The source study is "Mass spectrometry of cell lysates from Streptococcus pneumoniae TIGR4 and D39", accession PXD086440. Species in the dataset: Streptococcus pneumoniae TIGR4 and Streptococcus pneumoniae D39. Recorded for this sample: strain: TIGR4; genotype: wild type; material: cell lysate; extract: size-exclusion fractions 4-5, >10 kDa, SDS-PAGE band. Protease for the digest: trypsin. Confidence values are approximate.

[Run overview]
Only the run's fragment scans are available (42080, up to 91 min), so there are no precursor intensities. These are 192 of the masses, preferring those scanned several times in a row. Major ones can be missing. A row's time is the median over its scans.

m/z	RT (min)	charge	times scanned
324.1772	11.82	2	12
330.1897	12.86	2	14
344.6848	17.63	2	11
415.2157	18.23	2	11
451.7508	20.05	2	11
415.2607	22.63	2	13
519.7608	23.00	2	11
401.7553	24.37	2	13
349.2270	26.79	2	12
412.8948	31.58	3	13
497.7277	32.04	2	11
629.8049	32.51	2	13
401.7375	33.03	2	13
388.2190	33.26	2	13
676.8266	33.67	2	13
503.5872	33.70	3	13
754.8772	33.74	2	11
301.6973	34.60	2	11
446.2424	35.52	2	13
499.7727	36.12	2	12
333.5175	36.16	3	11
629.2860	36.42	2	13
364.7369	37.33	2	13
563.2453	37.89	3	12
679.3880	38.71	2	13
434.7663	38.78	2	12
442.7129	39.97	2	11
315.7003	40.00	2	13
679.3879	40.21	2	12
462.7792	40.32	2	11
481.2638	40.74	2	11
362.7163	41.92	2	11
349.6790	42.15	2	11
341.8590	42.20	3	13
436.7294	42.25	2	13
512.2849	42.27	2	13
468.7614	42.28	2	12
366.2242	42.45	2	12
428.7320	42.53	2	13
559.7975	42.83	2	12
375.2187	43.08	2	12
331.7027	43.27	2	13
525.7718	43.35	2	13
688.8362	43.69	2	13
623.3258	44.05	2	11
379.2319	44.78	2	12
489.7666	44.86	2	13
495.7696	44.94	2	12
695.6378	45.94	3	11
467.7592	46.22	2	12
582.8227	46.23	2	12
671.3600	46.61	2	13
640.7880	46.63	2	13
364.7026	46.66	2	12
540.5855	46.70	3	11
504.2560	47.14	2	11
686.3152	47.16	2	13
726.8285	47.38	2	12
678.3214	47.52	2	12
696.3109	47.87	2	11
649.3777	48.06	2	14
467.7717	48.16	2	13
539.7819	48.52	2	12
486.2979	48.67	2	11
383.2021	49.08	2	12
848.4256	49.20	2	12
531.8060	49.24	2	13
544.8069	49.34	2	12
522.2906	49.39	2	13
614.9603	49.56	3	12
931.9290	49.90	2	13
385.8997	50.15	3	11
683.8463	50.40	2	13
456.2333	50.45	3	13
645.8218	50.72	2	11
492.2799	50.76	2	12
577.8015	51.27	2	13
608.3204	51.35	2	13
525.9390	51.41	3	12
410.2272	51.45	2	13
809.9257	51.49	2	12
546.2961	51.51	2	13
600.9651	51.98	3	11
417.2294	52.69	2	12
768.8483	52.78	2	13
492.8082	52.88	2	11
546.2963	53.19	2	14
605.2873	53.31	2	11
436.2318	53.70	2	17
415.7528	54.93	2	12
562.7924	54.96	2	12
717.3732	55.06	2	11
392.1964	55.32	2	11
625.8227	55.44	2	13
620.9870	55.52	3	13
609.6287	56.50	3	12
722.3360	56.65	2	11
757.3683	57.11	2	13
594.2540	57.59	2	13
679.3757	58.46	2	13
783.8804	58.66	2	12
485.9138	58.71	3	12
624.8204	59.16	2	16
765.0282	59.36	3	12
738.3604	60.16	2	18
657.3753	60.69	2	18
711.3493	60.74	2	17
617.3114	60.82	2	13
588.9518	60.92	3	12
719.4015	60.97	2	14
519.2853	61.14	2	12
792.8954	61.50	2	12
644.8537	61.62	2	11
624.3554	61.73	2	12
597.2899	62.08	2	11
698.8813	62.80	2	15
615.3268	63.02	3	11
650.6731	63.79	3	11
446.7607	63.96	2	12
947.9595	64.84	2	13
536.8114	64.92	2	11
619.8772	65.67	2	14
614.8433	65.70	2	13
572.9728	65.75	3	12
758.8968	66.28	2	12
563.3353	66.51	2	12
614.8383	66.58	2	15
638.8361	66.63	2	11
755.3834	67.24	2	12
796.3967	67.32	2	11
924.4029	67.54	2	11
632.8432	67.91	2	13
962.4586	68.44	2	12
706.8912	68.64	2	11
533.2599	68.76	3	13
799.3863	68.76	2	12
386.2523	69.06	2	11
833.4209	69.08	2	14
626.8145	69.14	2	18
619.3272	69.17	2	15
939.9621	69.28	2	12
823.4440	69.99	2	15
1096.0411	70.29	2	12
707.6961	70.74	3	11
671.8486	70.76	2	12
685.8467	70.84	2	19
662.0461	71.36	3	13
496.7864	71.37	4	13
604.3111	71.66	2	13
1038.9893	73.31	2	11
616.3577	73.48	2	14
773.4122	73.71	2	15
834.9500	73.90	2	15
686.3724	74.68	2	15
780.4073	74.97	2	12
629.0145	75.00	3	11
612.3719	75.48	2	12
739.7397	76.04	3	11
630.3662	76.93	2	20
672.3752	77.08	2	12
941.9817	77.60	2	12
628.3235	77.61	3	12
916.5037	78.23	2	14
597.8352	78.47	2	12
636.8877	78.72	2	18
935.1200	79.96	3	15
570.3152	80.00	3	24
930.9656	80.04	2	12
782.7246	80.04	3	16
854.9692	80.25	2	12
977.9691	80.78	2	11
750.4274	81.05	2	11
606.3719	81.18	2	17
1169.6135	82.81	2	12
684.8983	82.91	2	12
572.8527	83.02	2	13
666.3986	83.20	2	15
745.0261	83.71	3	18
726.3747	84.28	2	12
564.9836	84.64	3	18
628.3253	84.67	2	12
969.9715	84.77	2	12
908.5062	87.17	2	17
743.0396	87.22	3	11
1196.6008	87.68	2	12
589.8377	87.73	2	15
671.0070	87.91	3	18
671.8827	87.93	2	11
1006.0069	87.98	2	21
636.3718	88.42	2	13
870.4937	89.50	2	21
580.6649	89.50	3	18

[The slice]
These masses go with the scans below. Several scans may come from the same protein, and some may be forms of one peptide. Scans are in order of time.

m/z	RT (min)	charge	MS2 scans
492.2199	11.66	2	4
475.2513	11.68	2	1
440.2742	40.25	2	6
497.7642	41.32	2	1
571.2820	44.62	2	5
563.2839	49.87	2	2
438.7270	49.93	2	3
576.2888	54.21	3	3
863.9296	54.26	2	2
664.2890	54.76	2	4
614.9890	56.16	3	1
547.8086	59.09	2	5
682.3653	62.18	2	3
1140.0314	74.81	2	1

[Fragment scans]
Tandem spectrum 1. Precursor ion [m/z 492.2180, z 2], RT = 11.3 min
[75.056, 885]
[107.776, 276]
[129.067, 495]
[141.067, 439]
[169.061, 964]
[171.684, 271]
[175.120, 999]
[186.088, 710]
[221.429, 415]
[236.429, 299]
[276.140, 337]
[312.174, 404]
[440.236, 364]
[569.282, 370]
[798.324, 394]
First choice: GQNDEQHR (confidence 99%)
Protein: Uncharacterized protein (SPD_0547, A0A0H2ZNC3)
Assignments: 175.12 [y(1)], 312.17 [y(2)], 440.24 [y(3)], 569.28 [y(4)], 186.09 [b(2)], 276.14 [y(4)-H2O²⁺], 169.06 [b(2)-NH3]

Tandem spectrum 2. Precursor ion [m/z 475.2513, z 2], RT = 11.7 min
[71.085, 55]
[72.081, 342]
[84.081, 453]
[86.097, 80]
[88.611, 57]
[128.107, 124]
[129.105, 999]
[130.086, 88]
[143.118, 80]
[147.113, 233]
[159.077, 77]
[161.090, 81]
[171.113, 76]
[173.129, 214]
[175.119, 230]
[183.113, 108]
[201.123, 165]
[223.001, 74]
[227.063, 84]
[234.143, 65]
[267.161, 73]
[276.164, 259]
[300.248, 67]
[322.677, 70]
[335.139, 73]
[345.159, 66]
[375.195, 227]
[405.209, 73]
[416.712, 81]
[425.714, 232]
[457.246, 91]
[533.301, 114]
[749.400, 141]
First choice: VTSEKETR (confidence 95%)
Protein: Uncharacterized protein (SPD_0547, A0A0H2ZNC3)
Assignments: 175.12 [y(1)], 276.16 [y(2)], 405.21 [y(3)], 533.30 [y(4)], 375.20 [y(6)²⁺], 425.71 [y(7)²⁺], 201.12 [b(2)], 322.68 [y(5)-H2O²⁺], 416.71 [y(7)-H2O²⁺], 183.11 [b(2)-H2O], 173.13 [a(2)], 72.08 [Imm-V], 84.08 [Imm-K-NH3]

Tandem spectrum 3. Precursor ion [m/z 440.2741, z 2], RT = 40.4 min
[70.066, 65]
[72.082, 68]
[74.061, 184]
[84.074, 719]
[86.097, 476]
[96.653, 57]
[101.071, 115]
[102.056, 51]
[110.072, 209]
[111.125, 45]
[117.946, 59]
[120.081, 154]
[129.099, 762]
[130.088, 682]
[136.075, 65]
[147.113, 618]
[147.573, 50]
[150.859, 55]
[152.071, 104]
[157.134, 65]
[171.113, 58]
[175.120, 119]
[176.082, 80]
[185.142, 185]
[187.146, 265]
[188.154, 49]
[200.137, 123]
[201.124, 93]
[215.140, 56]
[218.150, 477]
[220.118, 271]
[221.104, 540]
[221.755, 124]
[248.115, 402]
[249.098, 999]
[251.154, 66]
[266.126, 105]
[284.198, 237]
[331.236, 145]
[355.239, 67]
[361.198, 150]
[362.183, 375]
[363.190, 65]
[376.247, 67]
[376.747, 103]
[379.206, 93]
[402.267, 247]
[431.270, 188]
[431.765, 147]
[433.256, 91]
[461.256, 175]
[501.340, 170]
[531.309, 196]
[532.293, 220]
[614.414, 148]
First choice: QHLVALAK (confidence 99%)
Protein: Uncharacterized protein (SPD_0547, A0A0H2ZNC3)
Assignments: 147.11 [y(1)], 218.15 [y(2)], 331.24 [y(3)], 402.27 [y(4)], 501.34 [y(5)], 614.41 [y(6)], 376.25 [y(7)²⁺], 266.13 [b(2)], 379.21 [b(3)], 130.09 [y(1)-NH3], 201.12 [y(2)-NH3], 248.12 [b(2)-H2O], 249.10 [b(2)-NH3], 361.20 [b(3)-H2O], 362.18 [b(3)-NH3], 461.26 [b(4)-NH3], 531.31 [b(5)-H2O], 532.29 [b(5)-NH3], 101.07 [a(1)], 431.27 [prec-H2O²⁺], 431.77 [prec-NH3²⁺], 171.11 [int(VA)], 284.20 [int(LVA)], 72.08 [Imm-V], 86.10 [Imm-L/I], 110.07 [Imm-H]

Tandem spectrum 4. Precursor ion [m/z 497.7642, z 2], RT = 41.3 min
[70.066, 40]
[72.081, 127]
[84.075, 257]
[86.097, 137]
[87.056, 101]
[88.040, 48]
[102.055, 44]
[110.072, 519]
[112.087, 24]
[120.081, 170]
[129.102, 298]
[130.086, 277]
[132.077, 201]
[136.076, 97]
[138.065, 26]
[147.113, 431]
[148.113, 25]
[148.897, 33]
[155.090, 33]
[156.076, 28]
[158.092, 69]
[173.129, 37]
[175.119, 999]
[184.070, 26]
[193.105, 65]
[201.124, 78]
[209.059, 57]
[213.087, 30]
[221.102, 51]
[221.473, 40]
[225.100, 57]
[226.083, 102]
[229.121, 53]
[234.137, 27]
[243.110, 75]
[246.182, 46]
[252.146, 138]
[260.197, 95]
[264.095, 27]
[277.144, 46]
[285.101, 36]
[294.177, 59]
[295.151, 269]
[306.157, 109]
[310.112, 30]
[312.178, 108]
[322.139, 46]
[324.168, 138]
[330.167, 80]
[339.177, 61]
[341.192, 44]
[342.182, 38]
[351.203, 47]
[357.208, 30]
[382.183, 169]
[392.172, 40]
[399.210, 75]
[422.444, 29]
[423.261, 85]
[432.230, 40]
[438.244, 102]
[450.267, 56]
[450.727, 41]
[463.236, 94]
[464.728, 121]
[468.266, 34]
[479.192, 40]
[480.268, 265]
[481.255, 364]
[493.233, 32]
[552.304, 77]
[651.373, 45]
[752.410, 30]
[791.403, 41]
First choice: NQTVEYIK (confidence 99%)
Protein: Uncharacterized protein (SPD_0547, A0A0H2ZNC3)
Assignments: 147.11 [y(1)], 260.20 [y(2)], 423.26 [y(3)], 552.30 [y(4)], 651.37 [y(5)], 243.11 [b(2)], 129.10 [y(1)-H2O], 130.09 [y(1)-NH3], 432.23 [y(7)-NH3²⁺], 225.10 [b(2)-H2O], 226.08 [b(2)-NH3], 87.06 [a(1)], 330.17 [int(TVE)], 493.23 [int(TVEY)], 72.08 [Imm-V], 86.10 [Imm-L/I], 102.06 [Imm-E], 136.08 [Imm-Y]

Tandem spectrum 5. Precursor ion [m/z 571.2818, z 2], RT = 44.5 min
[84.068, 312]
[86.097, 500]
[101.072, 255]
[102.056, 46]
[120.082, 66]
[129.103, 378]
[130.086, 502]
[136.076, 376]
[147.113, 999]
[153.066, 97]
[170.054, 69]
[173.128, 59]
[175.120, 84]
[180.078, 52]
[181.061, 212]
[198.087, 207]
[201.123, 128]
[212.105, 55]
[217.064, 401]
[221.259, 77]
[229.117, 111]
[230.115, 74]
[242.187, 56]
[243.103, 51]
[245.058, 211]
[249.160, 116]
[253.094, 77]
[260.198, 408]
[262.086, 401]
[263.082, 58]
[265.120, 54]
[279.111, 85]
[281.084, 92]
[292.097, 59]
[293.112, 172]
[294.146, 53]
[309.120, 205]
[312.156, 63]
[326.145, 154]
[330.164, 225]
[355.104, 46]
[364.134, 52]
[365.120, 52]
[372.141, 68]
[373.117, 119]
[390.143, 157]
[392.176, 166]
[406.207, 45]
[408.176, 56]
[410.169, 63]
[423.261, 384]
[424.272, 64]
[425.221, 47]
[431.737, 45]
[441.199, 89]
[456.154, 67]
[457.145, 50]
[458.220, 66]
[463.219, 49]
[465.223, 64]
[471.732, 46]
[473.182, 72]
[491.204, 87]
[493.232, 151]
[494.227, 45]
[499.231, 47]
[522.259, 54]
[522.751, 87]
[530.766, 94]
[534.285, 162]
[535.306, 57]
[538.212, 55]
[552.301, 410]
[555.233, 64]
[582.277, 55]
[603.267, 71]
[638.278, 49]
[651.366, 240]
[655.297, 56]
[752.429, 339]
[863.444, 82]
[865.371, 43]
Relative to scan 4, the neutral mass is about 147.04 Da heavier. Shared peaks include scan 4's y(1), y(2), y(3), y(4) and y(5). Shifted by that mass: scan 4's b(2) to 390.14 (b(3) here).
First choice: M[Oxidation]NQTVEYIK (confidence 99%)
Protein: Uncharacterized protein (SPD_0547, A0A0H2ZNC3)
Assignments: 147.11 [y(1)], 260.20 [y(2)], 423.26 [y(3)], 552.30 [y(4)], 651.37 [y(5)], 752.43 [y(6)], 262.09 [b(2)], 390.14 [b(3)], 129.10 [y(1)-H2O], 130.09 [y(1)-NH3], 242.19 [y(2)-H2O], 534.29 [y(4)-H2O], 863.44 [y(7)-NH3], 431.74 [y(7)-H2O²⁺], 198.09 [b(2)-CH4SO], 245.06 [b(2)-NH3], 326.15 [b(3)-CH4SO], 372.14 [b(3)-H2O], 373.12 [b(3)-NH3], 473.18 [b(4)-H2O], 173.13 [int(TV-CO)], 201.12 [int(TV)], 212.11 [int(QT-H2O)], 229.12 [int(VE)], 230.12 [int(QT)], 265.12 [int(EY-CO)], 293.11 [int(EY)], 312.16 [int(TVE-H2O)], 330.16 [int(TVE)], 493.23 [int(TVEY)], 86.10 [Imm-L/I], 101.07 [Imm-Q], 102.06 [Imm-E], 136.08 [Imm-Y]

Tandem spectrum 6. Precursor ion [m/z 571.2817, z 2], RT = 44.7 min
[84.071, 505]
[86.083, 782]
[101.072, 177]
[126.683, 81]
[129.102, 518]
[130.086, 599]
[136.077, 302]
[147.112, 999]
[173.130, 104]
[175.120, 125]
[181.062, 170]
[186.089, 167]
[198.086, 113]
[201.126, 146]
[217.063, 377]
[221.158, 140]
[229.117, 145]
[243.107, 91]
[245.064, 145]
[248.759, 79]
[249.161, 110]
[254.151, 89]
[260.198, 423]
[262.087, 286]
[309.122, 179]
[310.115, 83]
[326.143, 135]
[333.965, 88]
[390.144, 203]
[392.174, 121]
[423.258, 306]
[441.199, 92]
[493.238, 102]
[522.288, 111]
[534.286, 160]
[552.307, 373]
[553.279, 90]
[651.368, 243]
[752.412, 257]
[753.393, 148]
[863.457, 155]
Same precursor as scan 5 and at about the same time. Recurring here: that scan's b(2), b(3), y(1), y(2), y(3), y(4), y(5) and y(6).
First choice: M[Oxidation]NQTVEYIK (confidence 99%)
Protein: Uncharacterized protein (SPD_0547, A0A0H2ZNC3)
Assignments: 147.11 [y(1)], 260.20 [y(2)], 423.26 [y(3)], 552.31 [y(4)], 651.37 [y(5)], 752.41 [y(6)], 262.09 [b(2)], 390.14 [b(3)], 129.10 [y(1)-H2O], 130.09 [y(1)-NH3], 534.29 [y(4)-H2O], 863.46 [y(7)-NH3], 198.09 [b(2)-CH4SO], 326.14 [b(3)-CH4SO], 229.12 [int(VE)], 243.11 [int(NQ)], 101.07 [Imm-Q], 136.08 [Imm-Y]

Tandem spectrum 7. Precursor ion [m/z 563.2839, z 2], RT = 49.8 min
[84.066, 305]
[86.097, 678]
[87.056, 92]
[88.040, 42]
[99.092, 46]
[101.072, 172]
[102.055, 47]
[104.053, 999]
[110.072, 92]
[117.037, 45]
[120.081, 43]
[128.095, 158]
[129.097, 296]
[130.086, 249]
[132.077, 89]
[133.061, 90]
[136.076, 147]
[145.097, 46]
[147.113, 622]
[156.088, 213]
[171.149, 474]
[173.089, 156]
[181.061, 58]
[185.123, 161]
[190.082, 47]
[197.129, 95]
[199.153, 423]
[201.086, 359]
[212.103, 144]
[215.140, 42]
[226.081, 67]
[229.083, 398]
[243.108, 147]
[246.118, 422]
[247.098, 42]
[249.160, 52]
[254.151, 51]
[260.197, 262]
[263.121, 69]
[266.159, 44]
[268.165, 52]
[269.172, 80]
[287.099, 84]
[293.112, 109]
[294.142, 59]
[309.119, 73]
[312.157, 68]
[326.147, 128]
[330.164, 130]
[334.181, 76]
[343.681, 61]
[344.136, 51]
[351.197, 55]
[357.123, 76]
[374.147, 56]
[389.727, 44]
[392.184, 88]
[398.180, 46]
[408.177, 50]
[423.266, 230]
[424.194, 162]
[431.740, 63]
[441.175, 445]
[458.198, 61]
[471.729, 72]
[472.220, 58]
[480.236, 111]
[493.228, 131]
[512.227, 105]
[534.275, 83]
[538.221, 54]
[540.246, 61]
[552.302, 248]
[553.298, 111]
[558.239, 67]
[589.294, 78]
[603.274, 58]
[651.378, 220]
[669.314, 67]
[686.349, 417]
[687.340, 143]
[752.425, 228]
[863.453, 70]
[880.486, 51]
Relative to scan 6, the neutral mass is about 16.00 Da lighter. Shared peaks include that scan's y(1), y(2), y(3), y(4), y(5) and y(6). Moved by the same mass: scan 6's b(3) to 374.15.
First choice: MNQTVEYIK (confidence 99%)
Protein: Uncharacterized protein (SPD_0547, A0A0H2ZNC3)
Assignments: 147.11 [y(1)], 260.20 [y(2)], 423.27 [y(3)], 552.30 [y(4)], 651.38 [y(5)], 752.43 [y(6)], 880.49 [y(7)], 374.15 [b(3)], 130.09 [y(1)-NH3], 863.45 [y(7)-NH3], 431.74 [y(7)-H2O²⁺], 357.12 [b(3)-NH3], 392.18 [int(VEY)], 493.23 [int(TVEY)], 86.10 [Imm-L/I], 87.06 [Imm-N], 101.07 [Imm-Q], 102.06 [Imm-E], 104.05 [Imm-M], 136.08 [Imm-Y]

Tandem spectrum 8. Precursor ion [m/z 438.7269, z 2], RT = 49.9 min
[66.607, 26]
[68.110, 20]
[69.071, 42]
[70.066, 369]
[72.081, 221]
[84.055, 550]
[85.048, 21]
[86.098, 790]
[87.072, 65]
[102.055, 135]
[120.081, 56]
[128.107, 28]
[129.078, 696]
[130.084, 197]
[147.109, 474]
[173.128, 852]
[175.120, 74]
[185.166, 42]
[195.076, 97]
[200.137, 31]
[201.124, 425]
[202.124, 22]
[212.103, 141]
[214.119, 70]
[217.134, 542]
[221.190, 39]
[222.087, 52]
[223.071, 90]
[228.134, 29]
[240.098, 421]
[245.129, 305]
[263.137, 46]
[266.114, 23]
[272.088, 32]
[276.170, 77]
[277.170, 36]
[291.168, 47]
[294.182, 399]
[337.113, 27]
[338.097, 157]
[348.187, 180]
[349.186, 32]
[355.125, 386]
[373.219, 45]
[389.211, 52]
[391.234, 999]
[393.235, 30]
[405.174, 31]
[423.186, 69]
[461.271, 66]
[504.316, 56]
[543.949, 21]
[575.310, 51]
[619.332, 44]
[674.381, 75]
First choice: EQDIPFK (confidence 85%)
Protein: Uncharacterized protein (SPD_0547, A0A0H2ZNC3)
Assignments: 294.18 [y(2)], 391.23 [y(3)], 504.32 [y(4)], 130.08 [y(1)-NH3], 276.17 [y(2)-H2O], 240.10 [b(2)-H2O], 355.13 [b(3)-H2O], 102.06 [a(1)], 70.07 [Imm-P], 86.10 [Imm-L/I], 120.08 [Imm-F]

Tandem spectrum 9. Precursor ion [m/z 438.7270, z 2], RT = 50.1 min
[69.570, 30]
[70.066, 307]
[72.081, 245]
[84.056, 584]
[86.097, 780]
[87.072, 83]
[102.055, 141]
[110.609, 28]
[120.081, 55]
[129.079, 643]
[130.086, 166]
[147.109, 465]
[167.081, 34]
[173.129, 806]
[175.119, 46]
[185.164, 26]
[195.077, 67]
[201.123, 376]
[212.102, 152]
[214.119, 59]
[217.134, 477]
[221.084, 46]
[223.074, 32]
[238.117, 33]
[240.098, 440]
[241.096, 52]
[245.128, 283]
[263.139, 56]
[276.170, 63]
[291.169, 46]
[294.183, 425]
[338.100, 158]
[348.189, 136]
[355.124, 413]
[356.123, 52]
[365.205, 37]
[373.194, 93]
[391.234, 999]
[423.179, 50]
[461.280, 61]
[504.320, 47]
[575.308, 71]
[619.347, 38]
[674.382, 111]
The same precursor as scan 8 and at about the same time. Shared peaks include that scan's y(2), y(3) and y(4).
First choice: EQDIPFK (confidence 99%)
Protein: Uncharacterized protein (SPD_0547, A0A0H2ZNC3)
Assignments: 294.18 [y(2)], 391.23 [y(3)], 504.32 [y(4)], 619.35 [y(5)], 130.09 [y(1)-NH3], 276.17 [y(2)-H2O], 365.21 [y(6)-H2O²⁺], 240.10 [b(2)-H2O], 355.12 [b(3)-H2O], 102.06 [a(1)], 217.13 [int(PF-CO)], 245.13 [int(PF)], 70.07 [Imm-P], 86.10 [Imm-L/I], 120.08 [Imm-F]

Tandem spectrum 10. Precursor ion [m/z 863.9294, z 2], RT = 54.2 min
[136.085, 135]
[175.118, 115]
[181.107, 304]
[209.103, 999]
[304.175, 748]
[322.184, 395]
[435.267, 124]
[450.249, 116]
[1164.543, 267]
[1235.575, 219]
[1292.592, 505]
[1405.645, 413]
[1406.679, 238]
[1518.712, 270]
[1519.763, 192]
First choice: HALLGAGIESSHSYER (confidence 90%)
Protein: Uncharacterized protein (SPD_0547, A0A0H2ZNC3)
Assignments: 175.12 [y(1)], 1164.54 [y(10)], 1235.58 [y(11)], 1292.59 [y(12)], 1405.65 [y(13)], 209.10 [b(2)], 322.18 [b(3)], 435.27 [b(4)], 304.18 [b(3)-H2O], 181.11 [a(2)]

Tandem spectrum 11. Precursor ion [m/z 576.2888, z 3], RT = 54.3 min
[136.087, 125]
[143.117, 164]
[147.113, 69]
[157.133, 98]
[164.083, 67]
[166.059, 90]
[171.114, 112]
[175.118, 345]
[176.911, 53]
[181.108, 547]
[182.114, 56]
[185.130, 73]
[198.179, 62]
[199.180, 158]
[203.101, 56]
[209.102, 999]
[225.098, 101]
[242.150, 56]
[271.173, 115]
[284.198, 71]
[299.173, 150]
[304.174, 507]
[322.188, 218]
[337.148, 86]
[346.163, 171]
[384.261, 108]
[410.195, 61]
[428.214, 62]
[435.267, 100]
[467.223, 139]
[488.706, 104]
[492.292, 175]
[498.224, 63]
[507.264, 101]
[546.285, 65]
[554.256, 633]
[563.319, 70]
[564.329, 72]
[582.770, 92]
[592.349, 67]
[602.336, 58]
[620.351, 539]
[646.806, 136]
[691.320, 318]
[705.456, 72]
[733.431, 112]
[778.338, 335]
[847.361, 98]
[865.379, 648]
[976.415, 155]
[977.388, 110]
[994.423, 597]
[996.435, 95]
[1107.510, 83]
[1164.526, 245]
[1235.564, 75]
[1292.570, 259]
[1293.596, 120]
The same neutral mass as scan 10, at another charge and at about the same time. The peaks in common include that scan's b(2), b(3), b(4), y(1), y(10), y(11) and y(12).
First choice: HALLGAGIESSHSYER (confidence 99%)
Protein: Uncharacterized protein (SPD_0547, A0A0H2ZNC3)
Assignments: 175.12 [y(1)], 467.22 [y(3)], 554.26 [y(4)], 691.32 [y(5)], 346.16 [y(5)²⁺], 778.34 [y(6)], 865.38 [y(7)], 994.42 [y(8)], 1107.51 [y(9)], 1164.53 [y(10)], 582.77 [y(10)²⁺], 1235.56 [y(11)], 1292.57 [y(12)], 646.81 [y(12)²⁺], 209.10 [b(2)], 322.19 [b(3)], 435.27 [b(4)], 492.29 [b(5)], 563.32 [b(6)], 620.35 [b(7)], 733.43 [b(8)], 847.36 [y(7)-H2O], 976.42 [y(8)-H2O], 977.39 [y(8)-NH3], 488.71 [y(8)-H2O²⁺], 304.17 [b(3)-H2O], 602.34 [b(7)-H2O], 181.11 [a(2)], 143.12 [int(LG-CO)], 157.13 [int(AL-CO)], 171.11 [int(LG)], 185.13 [int(AL)], 225.10 [int(SH)], 242.15 [int(LGA)], 284.20 [int(LLG)], 299.17 [int(LGAG)]

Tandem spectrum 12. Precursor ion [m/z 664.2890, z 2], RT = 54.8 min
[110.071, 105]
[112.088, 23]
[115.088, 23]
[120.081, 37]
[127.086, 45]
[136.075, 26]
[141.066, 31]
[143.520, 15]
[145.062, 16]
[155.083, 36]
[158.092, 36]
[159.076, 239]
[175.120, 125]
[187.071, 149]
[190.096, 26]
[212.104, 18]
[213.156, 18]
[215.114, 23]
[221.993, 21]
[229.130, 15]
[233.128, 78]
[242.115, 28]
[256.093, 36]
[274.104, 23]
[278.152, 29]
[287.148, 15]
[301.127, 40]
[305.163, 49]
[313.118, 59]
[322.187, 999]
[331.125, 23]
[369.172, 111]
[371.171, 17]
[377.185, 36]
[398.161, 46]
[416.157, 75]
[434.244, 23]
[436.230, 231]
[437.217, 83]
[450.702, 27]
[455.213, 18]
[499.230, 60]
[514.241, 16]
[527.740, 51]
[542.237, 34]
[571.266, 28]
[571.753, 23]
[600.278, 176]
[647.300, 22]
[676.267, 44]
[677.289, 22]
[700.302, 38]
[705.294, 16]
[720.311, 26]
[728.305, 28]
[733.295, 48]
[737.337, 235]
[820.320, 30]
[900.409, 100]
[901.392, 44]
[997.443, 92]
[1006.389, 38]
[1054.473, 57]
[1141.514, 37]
First choice: DASGPYHYDFR (confidence 99%)
Protein: Uncharacterized protein (SPD_0547, A0A0H2ZNC3)
Assignments: 175.12 [y(1)], 322.19 [y(2)], 437.22 [y(3)], 600.28 [y(4)], 737.34 [y(5)], 369.17 [y(5)²⁺], 900.41 [y(6)], 450.70 [y(6)²⁺], 997.44 [y(7)], 499.23 [y(7)²⁺], 1054.47 [y(8)], 527.74 [y(8)²⁺], 1141.51 [y(9)], 187.07 [b(2)], 274.10 [b(3)], 331.13 [b(4)], 728.31 [b(7)], 1006.39 [b(9)], 158.09 [y(1)-NH3], 305.16 [y(2)-NH3], 720.31 [y(5)-NH3], 256.09 [b(3)-H2O], 313.12 [b(4)-H2O], 159.08 [a(2)], 700.30 [a(7)], 127.09 [int(GP-CO)], 145.06 [int(SG)], 155.08 [int(GP)], 242.12 [int(SGP)], 301.13 [int(YH)], 416.16 [int(HYD)], 110.07 [Imm-H], 112.09 [Imm-R-NH3], 120.08 [Imm-F], 136.08 [Imm-Y]

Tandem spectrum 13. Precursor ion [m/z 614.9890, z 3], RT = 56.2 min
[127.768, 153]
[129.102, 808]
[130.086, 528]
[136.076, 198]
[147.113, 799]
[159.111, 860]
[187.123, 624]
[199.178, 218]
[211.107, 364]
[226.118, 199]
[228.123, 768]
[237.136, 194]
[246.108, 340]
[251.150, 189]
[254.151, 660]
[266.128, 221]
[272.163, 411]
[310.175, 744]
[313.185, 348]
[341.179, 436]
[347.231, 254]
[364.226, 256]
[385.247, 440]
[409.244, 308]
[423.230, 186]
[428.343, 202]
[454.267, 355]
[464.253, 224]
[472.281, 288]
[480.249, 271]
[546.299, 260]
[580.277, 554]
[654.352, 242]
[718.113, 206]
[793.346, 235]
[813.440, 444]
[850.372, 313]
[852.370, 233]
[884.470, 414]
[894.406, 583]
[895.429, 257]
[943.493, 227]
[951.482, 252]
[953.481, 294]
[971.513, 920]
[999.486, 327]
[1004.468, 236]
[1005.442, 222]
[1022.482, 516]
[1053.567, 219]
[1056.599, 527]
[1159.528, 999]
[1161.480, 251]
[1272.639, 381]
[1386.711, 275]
First choice: VSGTILIHQTSC[Carbamidomethyl]HVYK (confidence 99%)
Protein: Uncharacterized protein (SPD_0547, A0A0H2ZNC3)
Assignments: 147.11 [y(1)], 310.18 [y(2)], 409.24 [y(3)], 546.30 [y(4)], 894.41 [y(7)], 1022.48 [y(8)], 1159.53 [y(9)], 580.28 [y(9)²⁺], 1272.64 [y(10)], 129.10 [y(1)-H2O], 130.09 [y(1)-NH3], 1004.47 [y(8)-H2O], 1005.44 [y(8)-NH3], 226.12 [b(3)-H2O], 159.11 [a(2)], 246.11 [int(SGT)], 254.15 [int(GTI-H2O)], 272.16 [int(GTI)], 385.25 [int(GTIL)], 136.08 [Imm-Y]

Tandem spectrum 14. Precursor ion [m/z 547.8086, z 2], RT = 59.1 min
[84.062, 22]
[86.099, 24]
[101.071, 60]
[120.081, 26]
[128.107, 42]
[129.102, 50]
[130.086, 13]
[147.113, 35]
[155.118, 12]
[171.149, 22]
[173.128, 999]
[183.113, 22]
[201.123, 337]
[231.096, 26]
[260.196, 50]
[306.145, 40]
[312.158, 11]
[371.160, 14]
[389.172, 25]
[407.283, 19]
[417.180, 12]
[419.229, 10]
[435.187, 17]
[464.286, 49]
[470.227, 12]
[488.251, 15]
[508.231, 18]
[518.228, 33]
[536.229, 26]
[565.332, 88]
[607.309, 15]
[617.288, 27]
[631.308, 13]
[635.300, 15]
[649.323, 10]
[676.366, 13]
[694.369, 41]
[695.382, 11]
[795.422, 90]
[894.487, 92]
First choice: TVVTETGFIK (confidence 99%)
Protein: Uncharacterized protein (SPD_0547, A0A0H2ZNC3)
Assignments: 147.11 [y(1)], 260.20 [y(2)], 464.29 [y(4)], 565.33 [y(5)], 694.37 [y(6)], 795.42 [y(7)], 894.49 [y(8)], 201.12 [b(2)], 129.10 [y(1)-H2O], 130.09 [y(1)-NH3], 676.37 [y(6)-H2O], 183.11 [b(2)-H2O], 173.13 [a(2)], 231.10 [int(TE)], 306.15 [int(TGF)], 419.23 [int(TGFI)], 435.19 [int(ETGF)], 120.08 [Imm-F]

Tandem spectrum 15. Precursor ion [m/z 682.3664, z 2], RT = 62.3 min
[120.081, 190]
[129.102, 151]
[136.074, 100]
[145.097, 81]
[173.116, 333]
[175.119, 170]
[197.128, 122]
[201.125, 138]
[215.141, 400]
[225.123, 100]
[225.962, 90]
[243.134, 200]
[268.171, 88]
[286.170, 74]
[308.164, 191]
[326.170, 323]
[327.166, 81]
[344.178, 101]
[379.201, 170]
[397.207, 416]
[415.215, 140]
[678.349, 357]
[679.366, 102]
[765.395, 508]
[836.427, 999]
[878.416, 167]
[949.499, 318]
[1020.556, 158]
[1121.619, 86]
First choice: ELTAIASPTGFTR (confidence 99%)
Protein: Uncharacterized protein (SPD_0547, A0A0H2ZNC3)
Assignments: 175.12 [y(1)], 678.35 [y(6)], 765.40 [y(7)], 836.43 [y(8)], 949.50 [y(9)], 1020.56 [y(10)], 243.13 [b(2)], 344.18 [b(3)], 415.22 [b(4)], 225.12 [b(2)-H2O], 326.17 [b(3)-H2O], 397.21 [b(4)-H2O], 215.14 [a(2)], 120.08 [Imm-F]

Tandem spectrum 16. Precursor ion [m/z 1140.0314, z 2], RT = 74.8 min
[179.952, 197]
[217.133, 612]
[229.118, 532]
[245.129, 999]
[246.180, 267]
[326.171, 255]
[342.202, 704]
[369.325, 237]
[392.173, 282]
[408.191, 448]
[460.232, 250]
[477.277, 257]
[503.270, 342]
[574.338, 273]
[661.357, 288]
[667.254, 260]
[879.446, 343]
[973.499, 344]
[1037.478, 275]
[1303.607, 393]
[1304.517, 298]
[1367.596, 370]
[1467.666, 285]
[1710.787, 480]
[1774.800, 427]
First choice: LDIYPFYGSDASAAM[Oxidation]SAGAEVK (confidence 90%)
Protein: Uncharacterized protein (SPD_0547, A0A0H2ZNC3)
Assignments: 246.18 [y(2)], 661.36 [y(7)], 1037.48 [y(11)], 1367.60 [y(15)], 1774.80 [y(18)], 229.12 [b(2)], 342.20 [b(3)], 973.50 [y(11)-CH4SO], 1303.61 [y(15)-CH4SO], 1710.79 [y(18)-CH4SO], 408.19 [int(YPF)]

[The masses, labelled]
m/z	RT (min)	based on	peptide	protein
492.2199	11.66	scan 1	GQNDEQHR	Uncharacterized protein (A0A0H2ZNC3)
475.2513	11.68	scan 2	VTSEKETR	Uncharacterized protein (A0A0H2ZNC3)
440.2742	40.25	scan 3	QHLVALAK	Uncharacterized protein (A0A0H2ZNC3)
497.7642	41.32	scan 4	NQTVEYIK	Uncharacterized protein (A0A0H2ZNC3)
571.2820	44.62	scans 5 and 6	M[Oxidation]NQTVEYIK	Uncharacterized protein (A0A0H2ZNC3)
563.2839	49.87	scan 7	MNQTVEYIK	Uncharacterized protein (A0A0H2ZNC3)
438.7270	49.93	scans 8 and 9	EQDIPFK	Uncharacterized protein (A0A0H2ZNC3)
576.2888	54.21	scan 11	HALLGAGIESSHSYER	Uncharacterized protein (A0A0H2ZNC3)
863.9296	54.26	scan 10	HALLGAGIESSHSYER	Uncharacterized protein (A0A0H2ZNC3)
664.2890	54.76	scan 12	DASGPYHYDFR	Uncharacterized protein (A0A0H2ZNC3)
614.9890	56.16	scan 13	VSGTILIHQTSC[Carbamidomethyl]HVYK	Uncharacterized protein (A0A0H2ZNC3)
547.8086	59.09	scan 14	TVVTETGFIK	Uncharacterized protein (A0A0H2ZNC3)
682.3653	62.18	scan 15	ELTAIASPTGFTR	Uncharacterized protein (A0A0H2ZNC3)
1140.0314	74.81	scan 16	LDIYPFYGSDASAAM[Oxidation]SAGAEVK	Uncharacterized protein (A0A0H2ZNC3)

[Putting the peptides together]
- Scans 1, 2, 3, 4, 5, 6, 7, 8, 9, 10, 11, 12, 13, 14, 15 and 16: 12 peptides of Uncharacterized protein (SPD_0547, A0A0H2ZNC3). These scans cover residues 1-22, 53-60, 111-126, 146-153, 169-178 and 259-322 of its 345 residues.